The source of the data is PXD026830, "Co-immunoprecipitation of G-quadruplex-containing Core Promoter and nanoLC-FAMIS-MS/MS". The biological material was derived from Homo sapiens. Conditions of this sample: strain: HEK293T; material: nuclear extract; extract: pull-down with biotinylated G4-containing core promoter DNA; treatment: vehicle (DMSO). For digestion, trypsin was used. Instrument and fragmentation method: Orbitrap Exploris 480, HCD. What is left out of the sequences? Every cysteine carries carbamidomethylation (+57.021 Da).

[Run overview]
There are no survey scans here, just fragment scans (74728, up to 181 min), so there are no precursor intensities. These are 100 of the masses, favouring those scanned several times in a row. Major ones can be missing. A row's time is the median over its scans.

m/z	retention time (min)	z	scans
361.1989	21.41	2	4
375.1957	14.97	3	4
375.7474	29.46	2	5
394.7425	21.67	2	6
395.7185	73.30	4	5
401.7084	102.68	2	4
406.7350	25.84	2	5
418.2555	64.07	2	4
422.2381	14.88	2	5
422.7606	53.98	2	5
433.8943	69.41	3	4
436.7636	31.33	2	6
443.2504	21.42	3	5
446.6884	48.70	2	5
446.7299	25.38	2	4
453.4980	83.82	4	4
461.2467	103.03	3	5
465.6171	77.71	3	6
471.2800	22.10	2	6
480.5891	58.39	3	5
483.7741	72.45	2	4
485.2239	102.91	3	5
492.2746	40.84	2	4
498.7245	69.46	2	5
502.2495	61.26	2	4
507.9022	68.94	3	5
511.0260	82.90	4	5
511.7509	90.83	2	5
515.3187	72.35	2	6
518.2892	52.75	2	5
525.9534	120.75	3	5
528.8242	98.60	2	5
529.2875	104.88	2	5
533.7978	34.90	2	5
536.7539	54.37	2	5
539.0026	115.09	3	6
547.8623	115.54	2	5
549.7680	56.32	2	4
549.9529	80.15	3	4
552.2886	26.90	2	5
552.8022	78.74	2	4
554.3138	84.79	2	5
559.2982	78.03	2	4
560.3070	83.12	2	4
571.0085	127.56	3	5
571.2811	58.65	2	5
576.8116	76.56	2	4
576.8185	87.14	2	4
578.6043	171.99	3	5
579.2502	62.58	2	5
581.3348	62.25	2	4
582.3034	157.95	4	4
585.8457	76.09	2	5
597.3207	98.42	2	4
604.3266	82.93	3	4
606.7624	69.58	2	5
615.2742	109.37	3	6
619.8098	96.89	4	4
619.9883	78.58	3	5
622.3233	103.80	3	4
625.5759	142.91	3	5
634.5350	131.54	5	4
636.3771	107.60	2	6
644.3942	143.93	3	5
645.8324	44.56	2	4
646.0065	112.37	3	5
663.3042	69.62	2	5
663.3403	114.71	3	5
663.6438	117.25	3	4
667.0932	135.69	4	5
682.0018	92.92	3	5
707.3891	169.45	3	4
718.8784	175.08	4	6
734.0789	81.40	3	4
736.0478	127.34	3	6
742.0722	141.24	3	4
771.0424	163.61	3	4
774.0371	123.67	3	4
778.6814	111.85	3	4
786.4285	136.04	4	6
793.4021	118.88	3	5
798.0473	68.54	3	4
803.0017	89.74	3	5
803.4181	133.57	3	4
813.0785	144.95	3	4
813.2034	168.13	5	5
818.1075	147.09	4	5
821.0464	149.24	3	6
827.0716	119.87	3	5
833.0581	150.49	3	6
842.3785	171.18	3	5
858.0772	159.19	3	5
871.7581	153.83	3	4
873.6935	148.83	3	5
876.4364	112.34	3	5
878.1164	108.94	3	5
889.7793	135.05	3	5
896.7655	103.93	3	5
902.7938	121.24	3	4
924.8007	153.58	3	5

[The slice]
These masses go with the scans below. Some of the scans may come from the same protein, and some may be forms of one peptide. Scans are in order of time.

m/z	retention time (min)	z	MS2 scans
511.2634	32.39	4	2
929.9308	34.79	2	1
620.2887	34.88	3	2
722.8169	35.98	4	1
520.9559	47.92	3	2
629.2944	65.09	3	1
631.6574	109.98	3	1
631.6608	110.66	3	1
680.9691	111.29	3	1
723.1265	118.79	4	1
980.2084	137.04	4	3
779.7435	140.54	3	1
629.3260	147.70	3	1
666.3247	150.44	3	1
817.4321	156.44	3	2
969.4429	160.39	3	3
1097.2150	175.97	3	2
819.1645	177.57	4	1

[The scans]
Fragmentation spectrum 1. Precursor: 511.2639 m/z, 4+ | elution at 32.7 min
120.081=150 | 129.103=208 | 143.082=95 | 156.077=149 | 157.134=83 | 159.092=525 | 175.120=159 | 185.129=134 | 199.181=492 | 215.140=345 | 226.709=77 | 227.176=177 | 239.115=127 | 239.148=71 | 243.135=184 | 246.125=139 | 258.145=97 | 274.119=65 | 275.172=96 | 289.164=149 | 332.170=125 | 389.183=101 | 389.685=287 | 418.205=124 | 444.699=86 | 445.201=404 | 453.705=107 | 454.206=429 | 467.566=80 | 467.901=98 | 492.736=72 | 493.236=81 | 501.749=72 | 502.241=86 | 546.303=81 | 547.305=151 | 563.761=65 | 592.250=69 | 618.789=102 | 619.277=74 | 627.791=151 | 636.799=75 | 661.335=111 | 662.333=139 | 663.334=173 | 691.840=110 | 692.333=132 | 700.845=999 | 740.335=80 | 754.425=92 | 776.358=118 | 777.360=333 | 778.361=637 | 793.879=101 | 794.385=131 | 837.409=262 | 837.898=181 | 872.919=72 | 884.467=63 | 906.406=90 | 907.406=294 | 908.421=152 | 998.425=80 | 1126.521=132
Fragment matches:
275.17 → y2 +QK
700.85 → y11^2
467.57 → y11^3
793.88 → y12^2 +W
837.41 → y13^2 +S
872.92 → y14^2 +A
227.18 → b2 +IL
129.10 → y1-H2O
258.15 → y2-NH3
444.70 → y7-NH3^2
691.84 → y11-H2O^2
692.33 → y11-NH3^2
199.18 → a2
740.34 → internal PQNRED
159.09 → immonium W
467.90 → y11^3 iso1
794.39 → y12^2 iso1
Peptide candidates:
1) ILAASWPQNREDEEKQK [fairly high, 90%]
Protein: DNA repair protein complementing XP-C cells (XPC, Q01831)

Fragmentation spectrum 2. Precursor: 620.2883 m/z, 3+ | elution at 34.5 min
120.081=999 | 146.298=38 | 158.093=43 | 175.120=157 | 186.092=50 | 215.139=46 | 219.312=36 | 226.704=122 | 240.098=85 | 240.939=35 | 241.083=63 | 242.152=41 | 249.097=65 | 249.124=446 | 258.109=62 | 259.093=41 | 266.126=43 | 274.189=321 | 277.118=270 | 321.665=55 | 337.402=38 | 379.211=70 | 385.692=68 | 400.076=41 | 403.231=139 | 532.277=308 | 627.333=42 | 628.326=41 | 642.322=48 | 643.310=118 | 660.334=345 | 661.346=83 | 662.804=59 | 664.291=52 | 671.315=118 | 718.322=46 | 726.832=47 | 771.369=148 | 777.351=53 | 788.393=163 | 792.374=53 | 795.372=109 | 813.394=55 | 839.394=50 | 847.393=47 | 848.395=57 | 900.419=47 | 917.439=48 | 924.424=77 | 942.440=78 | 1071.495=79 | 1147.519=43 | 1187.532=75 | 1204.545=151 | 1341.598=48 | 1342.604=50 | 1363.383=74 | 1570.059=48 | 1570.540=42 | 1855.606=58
Fragment matches:
175.12 → y1 +R
274.19 → y2 +V
403.23 → y3 +E
532.28 → y4 +E
660.33 → y5 +Q
788.39 → y6 +Q
917.44 → y7 +E
1147.52 → y9 +TE
1204.55 → y10 +G
1341.60 → y11 +H
671.32 → y11^2
277.12 → b2 +FE
813.39 → b7
942.44 → b8 +E
1071.50 → b9 +E
664.29 → b11^2 +QQ
158.09 → y1-NH3
642.32 → y5-H2O
643.31 → y5-NH3
321.67 → y5-H2O^2
771.37 → y6-NH3
385.69 → y6-H2O^2
900.42 → y7-NH3
1187.53 → y10-NH3
662.80 → y11-NH3^2
726.83 → y12-NH3^2
847.39 → y14-H2O^2
795.37 → b7-H2O
924.42 → b8-H2O
249.12 → a2
240.10 → internal EQ-H2O
241.08 → internal EE-H2O
242.15 → internal LQ
258.11 → internal EQ
259.09 → internal EE
266.13 → internal QH
379.21 → internal LQH
120.08 → immonium F
1342.60 → y11 iso1
Peptide candidates:
1) FELQHGTEEQQEEVR [high, 99%]
Protein: Pre-mRNA-processing factor 6 (PRPF6, O94906)

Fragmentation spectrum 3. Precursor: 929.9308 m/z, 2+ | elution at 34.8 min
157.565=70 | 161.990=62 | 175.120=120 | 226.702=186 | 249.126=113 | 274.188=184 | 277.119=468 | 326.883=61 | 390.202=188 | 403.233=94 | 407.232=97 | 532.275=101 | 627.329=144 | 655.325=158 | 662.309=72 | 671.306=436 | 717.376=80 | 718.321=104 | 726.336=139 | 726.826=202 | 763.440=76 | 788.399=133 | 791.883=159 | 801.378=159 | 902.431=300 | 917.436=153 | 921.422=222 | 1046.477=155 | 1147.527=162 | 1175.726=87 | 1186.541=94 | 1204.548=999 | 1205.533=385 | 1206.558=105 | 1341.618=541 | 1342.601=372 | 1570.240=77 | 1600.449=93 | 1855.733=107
The same neutral mass as scan 2, at another charge and at about the same time. The peaks in common include that scan's y3, y4, y6, y7, y9, y10, y11 and y11^2.
Fragment matches:
175.12 → y1 +R
274.19 → y2 +V
403.23 → y3 +E
532.28 → y4 +E
788.40 → y6 +QQ
917.44 → y7 +E
1046.48 → y8 +E
1147.53 → y9 +T
1204.55 → y10 +G
1341.62 → y11 +H
671.31 → y11^2
791.88 → y13^2 +LQ
277.12 → b2 +FE
390.20 → b3 +L
655.33 → b5 +QH
1186.54 → y10-H2O
662.31 → y11-H2O^2
726.34 → y12-H2O^2
726.83 → y12-NH3^2
249.13 → a2
627.33 → a5
921.42 → p-NH3^2
Peptide candidates:
1) FELQHGTEEQQEEVR [high, 99%]
Protein: Pre-mRNA-processing factor 6 (PRPF6, O94906)

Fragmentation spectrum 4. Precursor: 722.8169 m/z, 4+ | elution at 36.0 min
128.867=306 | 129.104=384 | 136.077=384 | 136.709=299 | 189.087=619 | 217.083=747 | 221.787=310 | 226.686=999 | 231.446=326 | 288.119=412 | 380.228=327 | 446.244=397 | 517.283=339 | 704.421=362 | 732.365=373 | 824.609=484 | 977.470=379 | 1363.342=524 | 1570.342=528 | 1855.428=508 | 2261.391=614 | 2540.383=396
Fragment matches:
446.24 → y4
517.28 → y5 +A
732.37 → y7 +SQ
977.47 → y10 +GTS
217.08 → b2 +SE
288.12 → b3 +A
189.09 → a2
Peptide candidates:
1) SEAAAPHTDAGGGLSSDEEEGTSSQAEAAR [low, 60%]
Protein: DNA repair protein complementing XP-C cells (XPC, Q01831), if the peptide is right

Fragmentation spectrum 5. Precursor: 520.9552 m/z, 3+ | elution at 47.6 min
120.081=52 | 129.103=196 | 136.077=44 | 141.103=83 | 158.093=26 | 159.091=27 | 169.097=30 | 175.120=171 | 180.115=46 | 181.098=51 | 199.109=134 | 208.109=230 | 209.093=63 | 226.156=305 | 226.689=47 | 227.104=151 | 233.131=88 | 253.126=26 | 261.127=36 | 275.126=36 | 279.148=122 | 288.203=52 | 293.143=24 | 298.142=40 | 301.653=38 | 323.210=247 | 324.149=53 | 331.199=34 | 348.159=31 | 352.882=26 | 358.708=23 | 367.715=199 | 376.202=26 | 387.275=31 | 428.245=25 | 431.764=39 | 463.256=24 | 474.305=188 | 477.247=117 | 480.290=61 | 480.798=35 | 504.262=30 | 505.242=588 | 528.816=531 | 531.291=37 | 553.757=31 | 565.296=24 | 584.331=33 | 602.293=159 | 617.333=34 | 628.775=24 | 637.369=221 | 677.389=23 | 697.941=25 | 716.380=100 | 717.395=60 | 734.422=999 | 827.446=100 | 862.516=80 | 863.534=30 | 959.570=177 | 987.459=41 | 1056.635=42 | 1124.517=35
Fragment matches:
175.12 → y1 +R
387.28 → y3 +LV
474.31 → y4 +S
637.37 → y5 +Y
734.42 → y6 +P
367.72 → y6^2
862.52 → y7 +K
431.76 → y7^2
959.57 → y8 +P
480.29 → y8^2
528.82 → y9^2 +P
584.33 → y10^2 +E(-h2o)
505.24 → b5
602.29 → b6 +P
827.45 → b8 +PK
158.09 → y1-NH3
717.40 → y6-NH3
358.71 → y6-H2O^2
208.11 → b2-H2O
209.09 → b2-NH3
279.15 → b3-H2O
376.20 → b4-H2O
477.25 → a5
141.10 → internal PA-CO
169.10 → internal PA
226.16 → internal PK
323.21 → internal PPK
348.16 → internal PYS
463.26 → internal YSLV
531.29 → internal PE(-h2o)PPK
136.08 → immonium Y
Peptide candidates:
1) QPAPE(-h2o)PPKPYSLVR [fairly high, 90%]
Protein: Serine/arginine repetitive matrix protein 2 (SRRM2, Q9UQ35)

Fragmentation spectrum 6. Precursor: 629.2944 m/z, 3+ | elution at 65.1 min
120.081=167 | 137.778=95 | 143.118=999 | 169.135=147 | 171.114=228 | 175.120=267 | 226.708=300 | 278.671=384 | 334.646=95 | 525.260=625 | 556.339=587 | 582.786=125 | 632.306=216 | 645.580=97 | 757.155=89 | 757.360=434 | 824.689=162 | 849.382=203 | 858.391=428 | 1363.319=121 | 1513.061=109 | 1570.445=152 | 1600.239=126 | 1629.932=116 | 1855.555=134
Fragment matches:
175.12 → y1 +R
556.34 → y4 +PQR
278.67 → y4^2
525.26 → y9^2
632.31 → y11^2 +VD
757.36 → y13^2 +SY
858.39 → y15^2 +SD
171.11 → b2 +GI
849.38 → y15-H2O^2
143.12 → a2
120.08 → immonium F
Peptide candidates:
1) GISDSYVDGSSFDPQRR [fairly high, 90%]
Protein: Serine/arginine repetitive matrix protein 2 (SRRM2, Q9UQ35)

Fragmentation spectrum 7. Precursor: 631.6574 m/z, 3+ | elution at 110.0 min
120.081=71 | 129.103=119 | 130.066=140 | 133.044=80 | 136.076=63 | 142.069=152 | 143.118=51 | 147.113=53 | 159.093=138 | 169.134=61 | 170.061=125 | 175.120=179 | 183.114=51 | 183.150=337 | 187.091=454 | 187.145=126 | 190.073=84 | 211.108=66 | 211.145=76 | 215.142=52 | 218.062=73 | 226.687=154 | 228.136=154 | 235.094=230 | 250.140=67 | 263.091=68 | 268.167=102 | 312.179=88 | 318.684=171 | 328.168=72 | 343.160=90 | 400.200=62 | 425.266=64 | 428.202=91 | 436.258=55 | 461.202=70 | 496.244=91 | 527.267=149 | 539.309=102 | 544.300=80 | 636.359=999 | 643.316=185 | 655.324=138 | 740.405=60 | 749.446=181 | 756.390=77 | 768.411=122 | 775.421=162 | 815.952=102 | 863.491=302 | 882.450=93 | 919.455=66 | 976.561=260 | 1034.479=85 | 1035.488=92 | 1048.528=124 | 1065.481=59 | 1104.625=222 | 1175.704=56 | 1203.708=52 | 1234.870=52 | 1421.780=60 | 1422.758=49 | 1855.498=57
Fragment matches:
175.12 → y1 +R
312.18 → y2 +H
425.27 → y3 +L
539.31 → y4 +N
636.36 → y5 +P
318.68 → y5^2
749.45 → y6 +L
863.49 → y7 +N
976.56 → y8 +L
1104.63 → y9 +Q
1203.71 → y10 +V
815.95 → y14^2
263.09 → b2 +MM
544.30 → y9-NH3^2
235.09 → a2
268.17 → internal PIG
428.20 → internal PIGC
527.27 → internal PIGCV
655.32 → internal PIGCVQ
133.04 → immonium C(cam)
Peptide candidates:
1) MMPIGCVQLNLPNLHR [high, 99%]
Protein: DNA repair protein complementing XP-C cells (XPC, Q01831)

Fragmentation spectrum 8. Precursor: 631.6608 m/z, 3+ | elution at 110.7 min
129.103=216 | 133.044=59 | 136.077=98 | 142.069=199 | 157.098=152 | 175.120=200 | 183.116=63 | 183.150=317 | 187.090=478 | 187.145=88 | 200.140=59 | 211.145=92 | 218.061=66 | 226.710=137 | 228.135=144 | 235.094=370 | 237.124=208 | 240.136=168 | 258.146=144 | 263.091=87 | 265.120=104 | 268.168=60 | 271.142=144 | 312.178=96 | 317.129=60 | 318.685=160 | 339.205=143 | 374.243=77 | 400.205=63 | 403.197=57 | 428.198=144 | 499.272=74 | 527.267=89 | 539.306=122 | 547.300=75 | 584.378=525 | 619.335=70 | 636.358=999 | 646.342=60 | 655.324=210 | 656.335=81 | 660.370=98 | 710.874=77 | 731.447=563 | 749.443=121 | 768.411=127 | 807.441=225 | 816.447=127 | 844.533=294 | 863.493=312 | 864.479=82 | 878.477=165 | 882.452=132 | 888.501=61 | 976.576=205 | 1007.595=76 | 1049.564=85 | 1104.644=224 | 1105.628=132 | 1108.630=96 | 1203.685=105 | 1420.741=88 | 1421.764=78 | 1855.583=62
The same precursor as scan 7. The peaks in common include scan 7's y4, y5, y5^2, y6, y7, y8, y9 and y10.
Fragment matches:
175.12 → y1 +R
312.18 → y2 +H
539.31 → y4 +NL
636.36 → y5 +P
318.69 → y5^2
749.44 → y6 +L
863.49 → y7 +N
976.58 → y8 +L
1104.64 → y9 +Q
1203.69 → y10 +V
1420.74 → y12 +GC
710.87 → y12^2
263.09 → b2 +MM
619.34 → y5-NH3
807.44 → y14-NH3^2
235.09 → a2
268.17 → internal PIG
317.13 → internal GCV
428.20 → internal PIGC
527.27 → internal PIGCV
655.32 → internal PIGCVQ
133.04 → immonium C(cam)
Peptide candidates:
1) MMPIGCVQLNLPNLHR [high, 99%]
Protein: DNA repair protein complementing XP-C cells (XPC, Q01831)

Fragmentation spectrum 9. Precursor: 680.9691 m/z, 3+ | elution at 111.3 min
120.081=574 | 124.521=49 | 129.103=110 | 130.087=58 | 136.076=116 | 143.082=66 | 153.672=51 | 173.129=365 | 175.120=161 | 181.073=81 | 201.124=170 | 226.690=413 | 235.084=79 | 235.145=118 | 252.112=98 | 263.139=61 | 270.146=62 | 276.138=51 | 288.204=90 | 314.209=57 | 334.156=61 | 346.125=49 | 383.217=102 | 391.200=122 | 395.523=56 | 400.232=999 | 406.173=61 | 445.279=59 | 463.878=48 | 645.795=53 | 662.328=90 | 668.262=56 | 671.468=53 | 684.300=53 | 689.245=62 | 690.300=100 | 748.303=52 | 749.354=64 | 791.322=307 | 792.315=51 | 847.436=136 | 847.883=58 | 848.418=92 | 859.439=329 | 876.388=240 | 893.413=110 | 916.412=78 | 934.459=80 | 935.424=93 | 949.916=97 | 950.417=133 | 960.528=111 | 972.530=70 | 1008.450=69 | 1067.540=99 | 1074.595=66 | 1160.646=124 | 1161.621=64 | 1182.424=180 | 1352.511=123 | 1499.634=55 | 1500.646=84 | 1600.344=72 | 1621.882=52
Fragment matches:
175.12 → y1 +R
400.23 → y3 +PQ
893.41 → y8
690.30 → y12^2
791.32 → y14^2 +SD
847.88 → y15^2 +I
876.39 → y16^2 +G
949.92 → y17^2 +F
143.08 → b2 +AA
662.33 → b7
749.35 → b8 +S
276.14 → internal AFG
120.08 → immonium F
136.08 → immonium Y
950.42 → y17^2 iso1
Peptide candidates:
1) AAFGISDSYVDGSSFDPQR with a sodium ion in place of a proton (+21.982 Da); the site is not settled [fairly high, 90%]
Protein: Serine/arginine repetitive matrix protein 2 (SRRM2, Q9UQ35)

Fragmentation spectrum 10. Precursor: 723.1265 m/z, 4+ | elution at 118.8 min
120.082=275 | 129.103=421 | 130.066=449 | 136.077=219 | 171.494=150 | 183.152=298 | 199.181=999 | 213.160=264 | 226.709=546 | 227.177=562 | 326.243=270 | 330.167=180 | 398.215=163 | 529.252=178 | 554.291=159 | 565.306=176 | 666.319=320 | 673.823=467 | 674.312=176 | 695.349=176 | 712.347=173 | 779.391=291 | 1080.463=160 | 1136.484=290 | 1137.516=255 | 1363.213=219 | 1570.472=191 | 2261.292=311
Fragment matches:
398.22 → y3 +HNK
529.25 → y4 +M
666.32 → y5 +H
779.39 → y6 +I
554.29 → y9^2 +TNI
712.35 → y12^2 +GVC
227.18 → b2 +IL
326.24 → b3 +V
129.10 → y1-H2O
1363.21 → b24-H2O^2
199.18 → a2
213.16 → internal LV
120.08 → immonium F
Peptide candidates:
1) ILVLVSHSQDFLNGVCTNIIHMHNK [fairly high, 90%]
Protein: ATP-binding cassette sub-family F member 2 (ABCF2, Q9UG63)

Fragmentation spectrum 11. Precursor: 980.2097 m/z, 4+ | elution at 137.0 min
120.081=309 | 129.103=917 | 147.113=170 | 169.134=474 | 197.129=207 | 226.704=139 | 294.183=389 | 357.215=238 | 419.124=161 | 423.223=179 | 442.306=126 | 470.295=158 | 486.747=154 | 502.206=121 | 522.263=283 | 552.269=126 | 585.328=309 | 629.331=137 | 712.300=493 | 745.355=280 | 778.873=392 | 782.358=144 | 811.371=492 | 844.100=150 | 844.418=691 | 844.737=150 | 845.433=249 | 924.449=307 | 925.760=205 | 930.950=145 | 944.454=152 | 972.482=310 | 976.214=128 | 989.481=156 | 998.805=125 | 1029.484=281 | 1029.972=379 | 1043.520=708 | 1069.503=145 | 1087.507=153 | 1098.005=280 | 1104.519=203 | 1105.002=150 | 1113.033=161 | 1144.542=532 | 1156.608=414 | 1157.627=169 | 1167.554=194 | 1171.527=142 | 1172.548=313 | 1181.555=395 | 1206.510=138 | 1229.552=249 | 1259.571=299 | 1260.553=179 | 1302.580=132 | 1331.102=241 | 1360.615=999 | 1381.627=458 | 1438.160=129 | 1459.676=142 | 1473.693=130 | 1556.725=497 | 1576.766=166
Fragment matches:
147.11 → y1 +K
294.18 → y2 +F
423.22 → y3 +E
552.27 → y4 +E
712.30 → y5 +C
811.37 → y6 +V
924.45 → y7 +I
1087.51 → y8 +Y
1144.54 → y9 +G
1259.57 → y10 +D
1360.62 → y11 +T
1459.68 → y12 +V
1556.73 → y13 +P
778.87 → y13^2
1029.48 → y18^2
1098.01 → y19^2 +H
1171.53 → y20^2 +F
1302.58 → y22^2 +FD
1331.10 → y23^2 +G
1381.63 → y24^2 +T
1438.16 → y25^2 +I
1473.69 → y26^2 +A
357.22 → b3 +KLD
470.30 → b4 +I
585.33 → b5 +D
745.36 → b6 +C
844.42 → b7 +V
972.48 → b8 +Q
486.75 → b8^2
1043.52 → b9 +A
522.26 → b9^2
1156.61 → b10 +I
629.33 → b11^2 +T
1576.77 → b14 +GFD
930.95 → b16^2 +FH
1069.50 → b19^2 +GGY
1113.03 → b20^2 +S
1181.56 → b21^2 +H
944.45 → b26^3
998.81 → b27^3 +Y
129.10 → y1-H2O
1104.52 → b20-NH3^2
1172.55 → b21-H2O^2
442.31 → a4
169.13 → internal PV-CO
197.13 → internal PV
419.12 → internal CEE
120.08 → immonium F
Peptide candidates:
1) KLDIDCVQAITGFDFHGGYSHPVTDGYIVCEEFK [high, 99%]
Protein: DNA repair protein complementing XP-C cells (XPC, Q01831)

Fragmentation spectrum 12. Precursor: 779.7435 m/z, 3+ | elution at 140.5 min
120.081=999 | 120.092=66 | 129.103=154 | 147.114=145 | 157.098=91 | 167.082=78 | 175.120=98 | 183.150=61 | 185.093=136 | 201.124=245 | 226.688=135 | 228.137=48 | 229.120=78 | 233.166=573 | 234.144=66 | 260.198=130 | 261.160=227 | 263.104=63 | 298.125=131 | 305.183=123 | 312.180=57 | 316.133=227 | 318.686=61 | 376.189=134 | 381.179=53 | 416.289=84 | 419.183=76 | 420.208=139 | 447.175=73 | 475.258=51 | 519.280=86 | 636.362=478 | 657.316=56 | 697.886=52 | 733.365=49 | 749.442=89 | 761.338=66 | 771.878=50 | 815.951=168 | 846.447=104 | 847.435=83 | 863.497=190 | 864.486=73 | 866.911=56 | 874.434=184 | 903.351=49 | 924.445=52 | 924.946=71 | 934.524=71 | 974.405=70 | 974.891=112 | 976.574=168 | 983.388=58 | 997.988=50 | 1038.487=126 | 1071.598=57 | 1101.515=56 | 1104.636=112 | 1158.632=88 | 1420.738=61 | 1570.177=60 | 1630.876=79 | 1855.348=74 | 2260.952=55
Against scan 8, this peptide measures about 444.25 Da heavier. Recurring here: that scan's y2, y5, y5^2, y6, y7, y8, y9 and y12.
Fragment matches:
175.12 → y1 +R
312.18 → y2 +H
636.36 → y5 +PNL
318.69 → y5^2
749.44 → y6 +L
863.50 → y7 +N
976.57 → y8 +L
1104.64 → y9 +Q
1420.74 → y12 +GCV
1630.88 → y14 +PI
815.95 → y14^2
261.16 → b2 +FL
846.45 → y7-NH3
233.17 → a2
157.10 → internal PS-CO
167.08 → internal PS-H2O
185.09 → internal PS
228.14 → internal VQ
298.13 → internal PSM-H2O
316.13 → internal PSM
447.18 → internal PSMM
657.32 → internal PSMMPI
120.08 → immonium F
Peptide candidates:
1) FLPSMMPIGCVQLNLPNLHR [fairly high, 90%]
Protein: DNA repair protein complementing XP-C cells (XPC, Q01831)

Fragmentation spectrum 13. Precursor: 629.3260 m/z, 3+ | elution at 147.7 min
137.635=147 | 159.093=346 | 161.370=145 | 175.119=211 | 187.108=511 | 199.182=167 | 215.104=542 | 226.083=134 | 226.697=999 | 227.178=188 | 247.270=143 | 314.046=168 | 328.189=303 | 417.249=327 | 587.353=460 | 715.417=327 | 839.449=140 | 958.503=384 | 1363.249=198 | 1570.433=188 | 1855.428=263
Fragment matches:
175.12 → y1 +R
417.25 → y3 +IE
587.35 → y5 +AV
715.42 → y6 +Q
958.50 → y8 +NE
215.10 → b2 +DV
328.19 → b3 +L
187.11 → a2
199.18 → internal LL-CO
227.18 → internal LL
159.09 → immonium W
Peptide candidates:
1) DVLLTAWENEQAVIER [fairly high, 90%]
Protein: DNA repair protein complementing XP-C cells (XPC, Q01831)

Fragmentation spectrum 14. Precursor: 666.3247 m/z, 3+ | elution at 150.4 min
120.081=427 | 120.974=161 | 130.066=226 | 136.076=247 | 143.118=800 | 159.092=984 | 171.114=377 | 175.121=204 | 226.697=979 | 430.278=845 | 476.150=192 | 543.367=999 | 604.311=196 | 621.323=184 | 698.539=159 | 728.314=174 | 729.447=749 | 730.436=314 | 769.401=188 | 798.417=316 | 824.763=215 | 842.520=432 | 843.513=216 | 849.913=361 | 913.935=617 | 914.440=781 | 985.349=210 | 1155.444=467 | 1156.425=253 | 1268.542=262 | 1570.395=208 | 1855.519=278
Fragment matches:
175.12 → y1 +R
430.28 → y4 +ALA
543.37 → y5 +L
729.45 → y6 +W
842.52 → y7 +L
769.40 → y13^2
913.94 → y15^2 +EC
171.11 → b2 +AV
1155.44 → b10
1268.54 → b11 +L
143.12 → a2
159.09 → immonium W
914.44 → y15^2 iso1
Peptide candidates:
1) AVECCPTSVELWLALAR with a sodium ion in place of a proton (+21.982 Da) (unlocalised) [low, 40%]
Protein: Pre-mRNA-processing factor 6 (PRPF6, O94906), if the peptide is right

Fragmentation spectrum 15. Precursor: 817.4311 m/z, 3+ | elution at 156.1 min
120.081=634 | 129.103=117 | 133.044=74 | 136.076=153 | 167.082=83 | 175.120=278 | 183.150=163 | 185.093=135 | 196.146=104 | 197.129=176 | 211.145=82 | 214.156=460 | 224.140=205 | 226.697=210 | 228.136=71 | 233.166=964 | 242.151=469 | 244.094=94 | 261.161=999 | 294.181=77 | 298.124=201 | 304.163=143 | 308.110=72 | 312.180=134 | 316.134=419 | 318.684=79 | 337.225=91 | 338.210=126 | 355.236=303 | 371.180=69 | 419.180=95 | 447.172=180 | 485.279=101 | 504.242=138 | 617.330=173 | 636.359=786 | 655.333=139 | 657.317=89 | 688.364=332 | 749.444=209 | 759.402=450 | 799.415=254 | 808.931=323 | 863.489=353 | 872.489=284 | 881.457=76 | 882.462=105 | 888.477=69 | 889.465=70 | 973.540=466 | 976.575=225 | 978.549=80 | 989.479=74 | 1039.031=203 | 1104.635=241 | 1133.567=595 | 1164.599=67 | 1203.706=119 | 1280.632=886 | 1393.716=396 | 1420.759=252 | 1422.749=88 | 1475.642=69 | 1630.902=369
Relative to scan 12, this peptide measures about 113.06 Da heavier. The peaks in common include scan 12's y5, y5^2, y6, y7, y8, y9, y12 and y14.
Fragment matches:
175.12 → y1 +R
312.18 → y2 +H
636.36 → y5 +PNL
318.68 → y5^2
749.44 → y6 +L
863.49 → y7 +N
976.58 → y8 +L
1104.64 → y9 +Q
1203.71 → y10 +V
1420.76 → y12 +GC
1630.90 → y14 +PI
1039.03 → y18^2
261.16 → b2 +LF
233.17 → a2
298.12 → internal PSM-H2O
316.13 → internal PSM
447.17 → internal PSMM
657.32 → internal PSMMPI
120.08 → immonium F
133.04 → immonium C(cam)
Peptide candidates:
1) LFLPSMMPIGCVQLNLPNLHR [high, 99%]
Protein: DNA repair protein complementing XP-C cells (XPC, Q01831)

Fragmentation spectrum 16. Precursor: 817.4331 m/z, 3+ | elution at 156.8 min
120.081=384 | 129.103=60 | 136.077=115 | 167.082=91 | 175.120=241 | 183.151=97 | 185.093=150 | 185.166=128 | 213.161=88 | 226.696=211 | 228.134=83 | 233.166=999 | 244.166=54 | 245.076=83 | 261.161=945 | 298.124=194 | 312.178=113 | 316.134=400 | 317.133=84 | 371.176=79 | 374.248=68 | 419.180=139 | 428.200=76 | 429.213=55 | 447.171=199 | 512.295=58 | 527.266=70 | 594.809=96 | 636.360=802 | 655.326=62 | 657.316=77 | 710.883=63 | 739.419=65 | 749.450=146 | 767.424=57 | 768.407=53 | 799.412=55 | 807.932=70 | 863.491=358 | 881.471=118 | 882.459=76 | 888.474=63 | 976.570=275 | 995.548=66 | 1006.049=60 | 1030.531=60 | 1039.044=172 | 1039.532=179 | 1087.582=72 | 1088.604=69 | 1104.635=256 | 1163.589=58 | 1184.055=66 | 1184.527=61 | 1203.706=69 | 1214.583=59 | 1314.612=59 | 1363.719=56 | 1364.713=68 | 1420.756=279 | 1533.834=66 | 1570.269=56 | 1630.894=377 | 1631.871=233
Same precursor as scan 15. Shared peaks include that scan's y6, y7, y8, y9, y10, y12, y14 and y18^2.
Fragment matches:
175.12 → y1 +R
312.18 → y2 +H
636.36 → y5 +PNL
749.45 → y6 +L
863.49 → y7 +N
976.57 → y8 +L
1104.64 → y9 +Q
1203.71 → y10 +V
1363.72 → y11 +C
1420.76 → y12 +G
710.88 → y12^2
1533.83 → y13 +I
767.42 → y13^2
1630.89 → y14 +P
881.47 → y15^2 +M
1039.04 → y18^2 +PSM
261.16 → b2 +LF
374.25 → b3 +L
1087.58 → b10
1030.53 → y18-NH3^2
233.17 → a2
167.08 → internal PS-H2O
185.09 → internal PS
228.13 → internal VQ
298.12 → internal PSM-H2O
316.13 → internal PSM
428.20 → internal PIGC
527.27 → internal PIGCV
655.33 → internal PIGCVQ
657.32 → internal PSMMPI
120.08 → immonium F
1364.71 → y11 iso1
Peptide candidates:
1) LFLPSMMPIGCVQLNLPNLHR [high, 99%]
Protein: DNA repair protein complementing XP-C cells (XPC, Q01831)

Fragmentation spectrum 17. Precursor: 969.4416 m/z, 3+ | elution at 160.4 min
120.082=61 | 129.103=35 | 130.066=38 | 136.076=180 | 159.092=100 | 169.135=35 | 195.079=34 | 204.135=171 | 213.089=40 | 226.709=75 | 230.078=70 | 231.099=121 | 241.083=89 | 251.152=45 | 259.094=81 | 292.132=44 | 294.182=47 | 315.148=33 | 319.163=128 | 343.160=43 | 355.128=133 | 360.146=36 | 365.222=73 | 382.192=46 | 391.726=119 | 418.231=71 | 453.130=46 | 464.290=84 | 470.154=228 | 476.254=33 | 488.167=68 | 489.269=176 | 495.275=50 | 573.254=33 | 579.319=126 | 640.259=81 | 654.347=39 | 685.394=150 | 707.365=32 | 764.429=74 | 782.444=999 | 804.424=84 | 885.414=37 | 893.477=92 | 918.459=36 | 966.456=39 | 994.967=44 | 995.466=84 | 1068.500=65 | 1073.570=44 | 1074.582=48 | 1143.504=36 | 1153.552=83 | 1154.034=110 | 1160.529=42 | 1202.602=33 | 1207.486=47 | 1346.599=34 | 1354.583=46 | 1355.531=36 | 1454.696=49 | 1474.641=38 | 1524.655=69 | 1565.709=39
Fragment matches:
204.14 → y2 +GK
319.16 → y3 +D
418.23 → y4 +V
489.27 → y5 +A
685.39 → y7 +PV
782.44 → y8 +P
391.73 → y8^2
1073.57 → y10 +YQ
1202.60 → y11 +E
1454.70 → y13 +TE(na)
966.46 → y16^2 +YWQ
994.97 → y17^2 +G
1068.50 → y18^2 +F
1153.55 → y20^2 +GL
259.09 → b2 +EE
488.17 → b4 +ND
129.10 → y1-H2O
764.43 → y8-H2O
893.48 → y9-NH3
1565.71 → y14-NH3
241.08 → b2-H2O
355.13 → b3-H2O
470.15 → b4-H2O
640.26 → b6-H2O
231.10 → a2
230.08 → internal ND
292.13 → internal YQ
294.18 → internal PPV
315.15 → internal WQ
365.22 → internal PPVA
464.29 → internal PPVAV
579.32 → internal PPVAVD
120.08 → immonium F
136.08 → immonium Y
159.09 → immonium W
995.47 → y17^2 iso1
1074.58 → y10 iso1
Peptide candidates:
1) EENDLGLFGYWQTEEYQPPVAVDGK with a sodium ion in place of a proton (+21.982 Da) (unlocalised) [fairly high, 90%]
Protein: DNA repair protein complementing XP-C cells (XPC, Q01831)

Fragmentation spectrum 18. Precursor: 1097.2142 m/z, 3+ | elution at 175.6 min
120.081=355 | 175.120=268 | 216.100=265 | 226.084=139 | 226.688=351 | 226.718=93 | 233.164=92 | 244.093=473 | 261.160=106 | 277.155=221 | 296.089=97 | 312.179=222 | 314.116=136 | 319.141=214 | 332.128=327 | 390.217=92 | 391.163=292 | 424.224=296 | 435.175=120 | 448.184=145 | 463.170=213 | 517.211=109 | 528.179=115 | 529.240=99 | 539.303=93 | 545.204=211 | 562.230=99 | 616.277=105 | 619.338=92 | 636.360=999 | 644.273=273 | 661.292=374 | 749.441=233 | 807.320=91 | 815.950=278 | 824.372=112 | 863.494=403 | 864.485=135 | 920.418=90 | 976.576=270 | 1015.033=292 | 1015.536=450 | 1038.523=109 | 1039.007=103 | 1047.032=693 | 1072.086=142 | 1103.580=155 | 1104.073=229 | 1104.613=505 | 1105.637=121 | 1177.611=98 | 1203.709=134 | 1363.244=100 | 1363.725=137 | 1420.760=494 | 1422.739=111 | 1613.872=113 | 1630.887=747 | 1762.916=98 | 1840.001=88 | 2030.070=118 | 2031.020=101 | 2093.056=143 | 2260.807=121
Relative to scan 16, the neutral mass is about 839.34 Da heavier. The peaks in common include that scan's y6, y7, y8, y9, y10, y11, y12 and y14.
Fragment matches:
175.12 → y1 +R
312.18 → y2 +H
539.30 → y4 +NL
636.36 → y5 +P
749.44 → y6 +L
863.49 → y7 +N
976.58 → y8 +L
1104.61 → y9 +Q
1203.71 → y10 +V
1363.73 → y11 +C
1420.76 → y12 +G
1630.89 → y14 +PI
815.95 → y14^2
2093.06 → y18
1047.03 → y18^2
1103.58 → y19^2 +L
244.09 → b2 +NE
391.16 → b3 +F
448.18 → b4 +G
562.23 → b5 +N
661.29 → b6 +V
824.37 → b7 +Y
619.34 → y5-NH3
1613.87 → y14-NH3
1015.03 → y18-CH4SO^2
1038.52 → y18-NH3^2
226.08 → b2-H2O
545.20 → b5-NH3
644.27 → b6-NH3
807.32 → b7-NH3
920.42 → b8-NH3
216.10 → a2
233.16 → internal LF-CO
261.16 → internal LF
277.16 → internal YL
314.12 → internal PSM(ox)-H2O
319.14 → internal FGN
332.13 → internal PSM(ox)
424.22 → internal YLF
463.17 → internal PSM(ox)M
120.08 → immonium F
1015.54 → y18-CH4SO^2 iso1
1104.07 → y19^2 iso1
Peptide candidates:
1) NEFGNVYLFLPSM(ox)MPIGCVQLNLPNLHR [low, 50%]
2) NEFGNVYLFLPSMM(ox)PIGCVQLNLPNLHR [low, 45%]
These differ only in where the modification sits.
Protein: DNA repair protein complementing XP-C cells (XPC, Q01831)

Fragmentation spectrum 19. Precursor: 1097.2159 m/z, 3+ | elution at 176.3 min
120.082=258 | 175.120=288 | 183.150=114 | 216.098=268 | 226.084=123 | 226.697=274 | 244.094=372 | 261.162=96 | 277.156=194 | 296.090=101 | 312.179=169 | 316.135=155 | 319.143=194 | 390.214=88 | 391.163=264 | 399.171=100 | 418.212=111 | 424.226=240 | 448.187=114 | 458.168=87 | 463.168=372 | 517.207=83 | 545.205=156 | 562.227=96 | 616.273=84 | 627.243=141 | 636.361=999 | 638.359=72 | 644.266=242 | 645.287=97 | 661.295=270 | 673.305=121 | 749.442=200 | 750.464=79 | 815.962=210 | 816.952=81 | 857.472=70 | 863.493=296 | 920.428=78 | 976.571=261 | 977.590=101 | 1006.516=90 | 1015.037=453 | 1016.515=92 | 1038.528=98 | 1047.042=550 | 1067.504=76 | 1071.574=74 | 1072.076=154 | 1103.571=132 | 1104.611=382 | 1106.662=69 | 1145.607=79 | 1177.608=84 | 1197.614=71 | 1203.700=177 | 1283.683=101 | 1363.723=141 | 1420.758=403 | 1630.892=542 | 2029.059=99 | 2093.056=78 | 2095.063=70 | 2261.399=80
Fragment matches:
175.12 → y1 +R
312.18 → y2 +H
636.36 → y5 +PNL
749.44 → y6 +L
863.49 → y7 +N
976.57 → y8 +L
1203.70 → y10 +VQ
1363.72 → y11 +C
1420.76 → y12 +G
1630.89 → y14 +PI
815.96 → y14^2
2093.06 → y18
1047.04 → y18^2
1103.57 → y19^2 +L
244.09 → b2 +NE
391.16 → b3 +F
448.19 → b4 +G
562.23 → b5 +N
661.30 → b6 +V
1197.61 → b10
2029.06 → y18-CH4SO
1015.04 → y18-CH4SO^2
1038.53 → y18-NH3^2
1071.57 → y19-CH4SO^2
226.08 → b2-H2O
545.21 → b5-NH3
644.27 → b6-NH3
920.43 → b8-NH3
1067.50 → b9-NH3
216.10 → a2
261.16 → internal LF
277.16 → internal YL
319.14 → internal FGN
418.21 → internal FGNV
424.23 → internal YLF
463.17 → internal PSM(ox)M
673.31 → internal PSM(ox)MPI
120.08 → immonium F
1072.08 → y19-CH4SO^2 iso1
Peptide candidates:
1) NEFGNVYLFLPSM(ox)MPIGCVQLNLPNLHR [low, 50%]
2) NEFGNVYLFLPSMM(ox)PIGCVQLNLPNLHR [low, 50%]
These differ only in where the modification sits.
Protein: DNA repair protein complementing XP-C cells (XPC, Q01831)

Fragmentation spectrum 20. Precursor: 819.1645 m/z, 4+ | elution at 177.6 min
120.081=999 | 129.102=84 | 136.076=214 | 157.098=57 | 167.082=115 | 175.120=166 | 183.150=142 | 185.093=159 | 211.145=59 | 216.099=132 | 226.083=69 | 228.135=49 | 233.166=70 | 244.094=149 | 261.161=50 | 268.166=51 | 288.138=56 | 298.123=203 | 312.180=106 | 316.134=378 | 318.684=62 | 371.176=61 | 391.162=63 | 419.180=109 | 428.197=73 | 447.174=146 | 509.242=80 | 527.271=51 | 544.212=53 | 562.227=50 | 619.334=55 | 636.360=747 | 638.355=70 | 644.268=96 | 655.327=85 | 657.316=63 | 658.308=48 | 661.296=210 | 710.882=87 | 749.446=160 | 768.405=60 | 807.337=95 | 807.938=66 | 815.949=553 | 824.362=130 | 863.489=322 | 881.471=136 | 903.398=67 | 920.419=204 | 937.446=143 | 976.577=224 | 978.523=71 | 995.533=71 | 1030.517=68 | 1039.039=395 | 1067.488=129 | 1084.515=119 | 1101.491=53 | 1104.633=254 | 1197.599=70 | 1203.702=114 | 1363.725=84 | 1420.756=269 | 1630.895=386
Compared with scan 16, the neutral mass is about 823.35 Da heavier. The peaks in common include that scan's y9, y10, y11, y12, y12^2, y14, y15^2 and y18^2. Moved by the same mass: scan 16's b2 to 1084.52 (b9 here), b3 to 1197.60 (b10 here).
Fragment matches:
175.12 → y1 +R
312.18 → y2 +H
636.36 → y5 +PNL
318.68 → y5^2
749.45 → y6 +L
863.49 → y7 +N
976.58 → y8 +L
1104.63 → y9 +Q
1203.70 → y10 +V
1363.73 → y11 +C
1420.76 → y12 +G
710.88 → y12^2
1630.90 → y14 +PI
815.95 → y14^2
881.47 → y15^2 +M
1039.04 → y18^2 +PSM
244.09 → b2 +NE
391.16 → b3 +F
562.23 → b5 +GN
661.30 → b6 +V
824.36 → b7 +Y
937.45 → b8 +L
1084.52 → b9 +F
1197.60 → b10 +L
619.33 → y5-NH3
1030.52 → y18-NH3^2
226.08 → b2-H2O
544.21 → b5-H2O
644.27 → b6-NH3
807.34 → b7-NH3
920.42 → b8-NH3
1067.49 → b9-NH3
216.10 → a2
157.10 → internal PS-CO
167.08 → internal PS-H2O
183.15 → internal LP-CO
185.09 → internal PS
211.15 → internal LP
228.14 → internal VQ
233.17 → internal LF-CO
261.16 → internal LF
268.17 → internal PIG
298.12 → internal PSM-H2O
316.13 → internal PSM
428.20 → internal PIGC
447.17 → internal PSMM
527.27 → internal PIGCV
655.33 → internal PIGCVQ
657.32 → internal PSMMPI
120.08 → immonium F
136.08 → immonium Y
Peptide candidates:
1) NEFGNVYLFLPSMMPIGCVQLNLPNLHR [high, 99%]
Protein: DNA repair protein complementing XP-C cells (XPC, Q01831)

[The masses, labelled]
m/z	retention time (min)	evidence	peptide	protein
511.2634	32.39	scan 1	ILAASWPQNREDEEKQK	XPC
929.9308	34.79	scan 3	FELQHGTEEQQEEVR	PRPF6
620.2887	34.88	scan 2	FELQHGTEEQQEEVR	PRPF6
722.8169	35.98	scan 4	SEAAAPHTDAGGGLSSDEEEGTSSQAEAAR (uncertain)	XPC, if the peptide is right
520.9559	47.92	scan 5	QPAPE(-h2o)PPKPYSLVR	SRRM2
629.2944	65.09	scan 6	GISDSYVDGSSFDPQRR	SRRM2
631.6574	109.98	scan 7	MMPIGCVQLNLPNLHR	XPC
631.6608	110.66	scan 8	MMPIGCVQLNLPNLHR	XPC
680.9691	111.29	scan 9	AAFGISDSYVDGSSFDPQR with a sodium ion in place of a proton (+21.982 Da); the site is not settled	SRRM2
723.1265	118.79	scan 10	ILVLVSHSQDFLNGVCTNIIHMHNK	ABCF2
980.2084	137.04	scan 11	KLDIDCVQAITGFDFHGGYSHPVTDGYIVCEEFK	XPC
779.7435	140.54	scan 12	FLPSMMPIGCVQLNLPNLHR	XPC
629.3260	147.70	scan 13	DVLLTAWENEQAVIER	XPC
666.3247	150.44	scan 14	AVECCPTSVELWLALAR with a sodium ion in place of a proton (+21.982 Da); the site is not settled (only a guess)	PRPF6, if the peptide is right
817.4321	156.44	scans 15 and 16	LFLPSMMPIGCVQLNLPNLHR	XPC
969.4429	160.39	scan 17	EENDLGLFGYWQTEEYQPPVAVDGK with a sodium ion in place of a proton (+21.982 Da); the site is not settled	XPC
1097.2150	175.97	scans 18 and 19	NEFGNVYLFLPSM(ox)MPIGCVQLNLPNLHR (site uncertain)	XPC
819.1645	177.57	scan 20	NEFGNVYLFLPSMMPIGCVQLNLPNLHR	XPC

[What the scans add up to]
- Scans 1, 7, 8, 11, 12, 13, 15, 16, 17, 18, 19 and 20: 8 peptides of DNA repair protein complementing XP-C cells (XPC, Q01831). These scans cover residues 726-750, 754-781, 785-834 and 899-915 of its 940 residues. Scan 4 may belong here too.
- Scans 5, 6 and 9: 3 peptides of Serine/arginine repetitive matrix protein 2 (SRRM2, Q9UQ35). These scans cover residues 137-156 and 162-175 of its 2752 residues.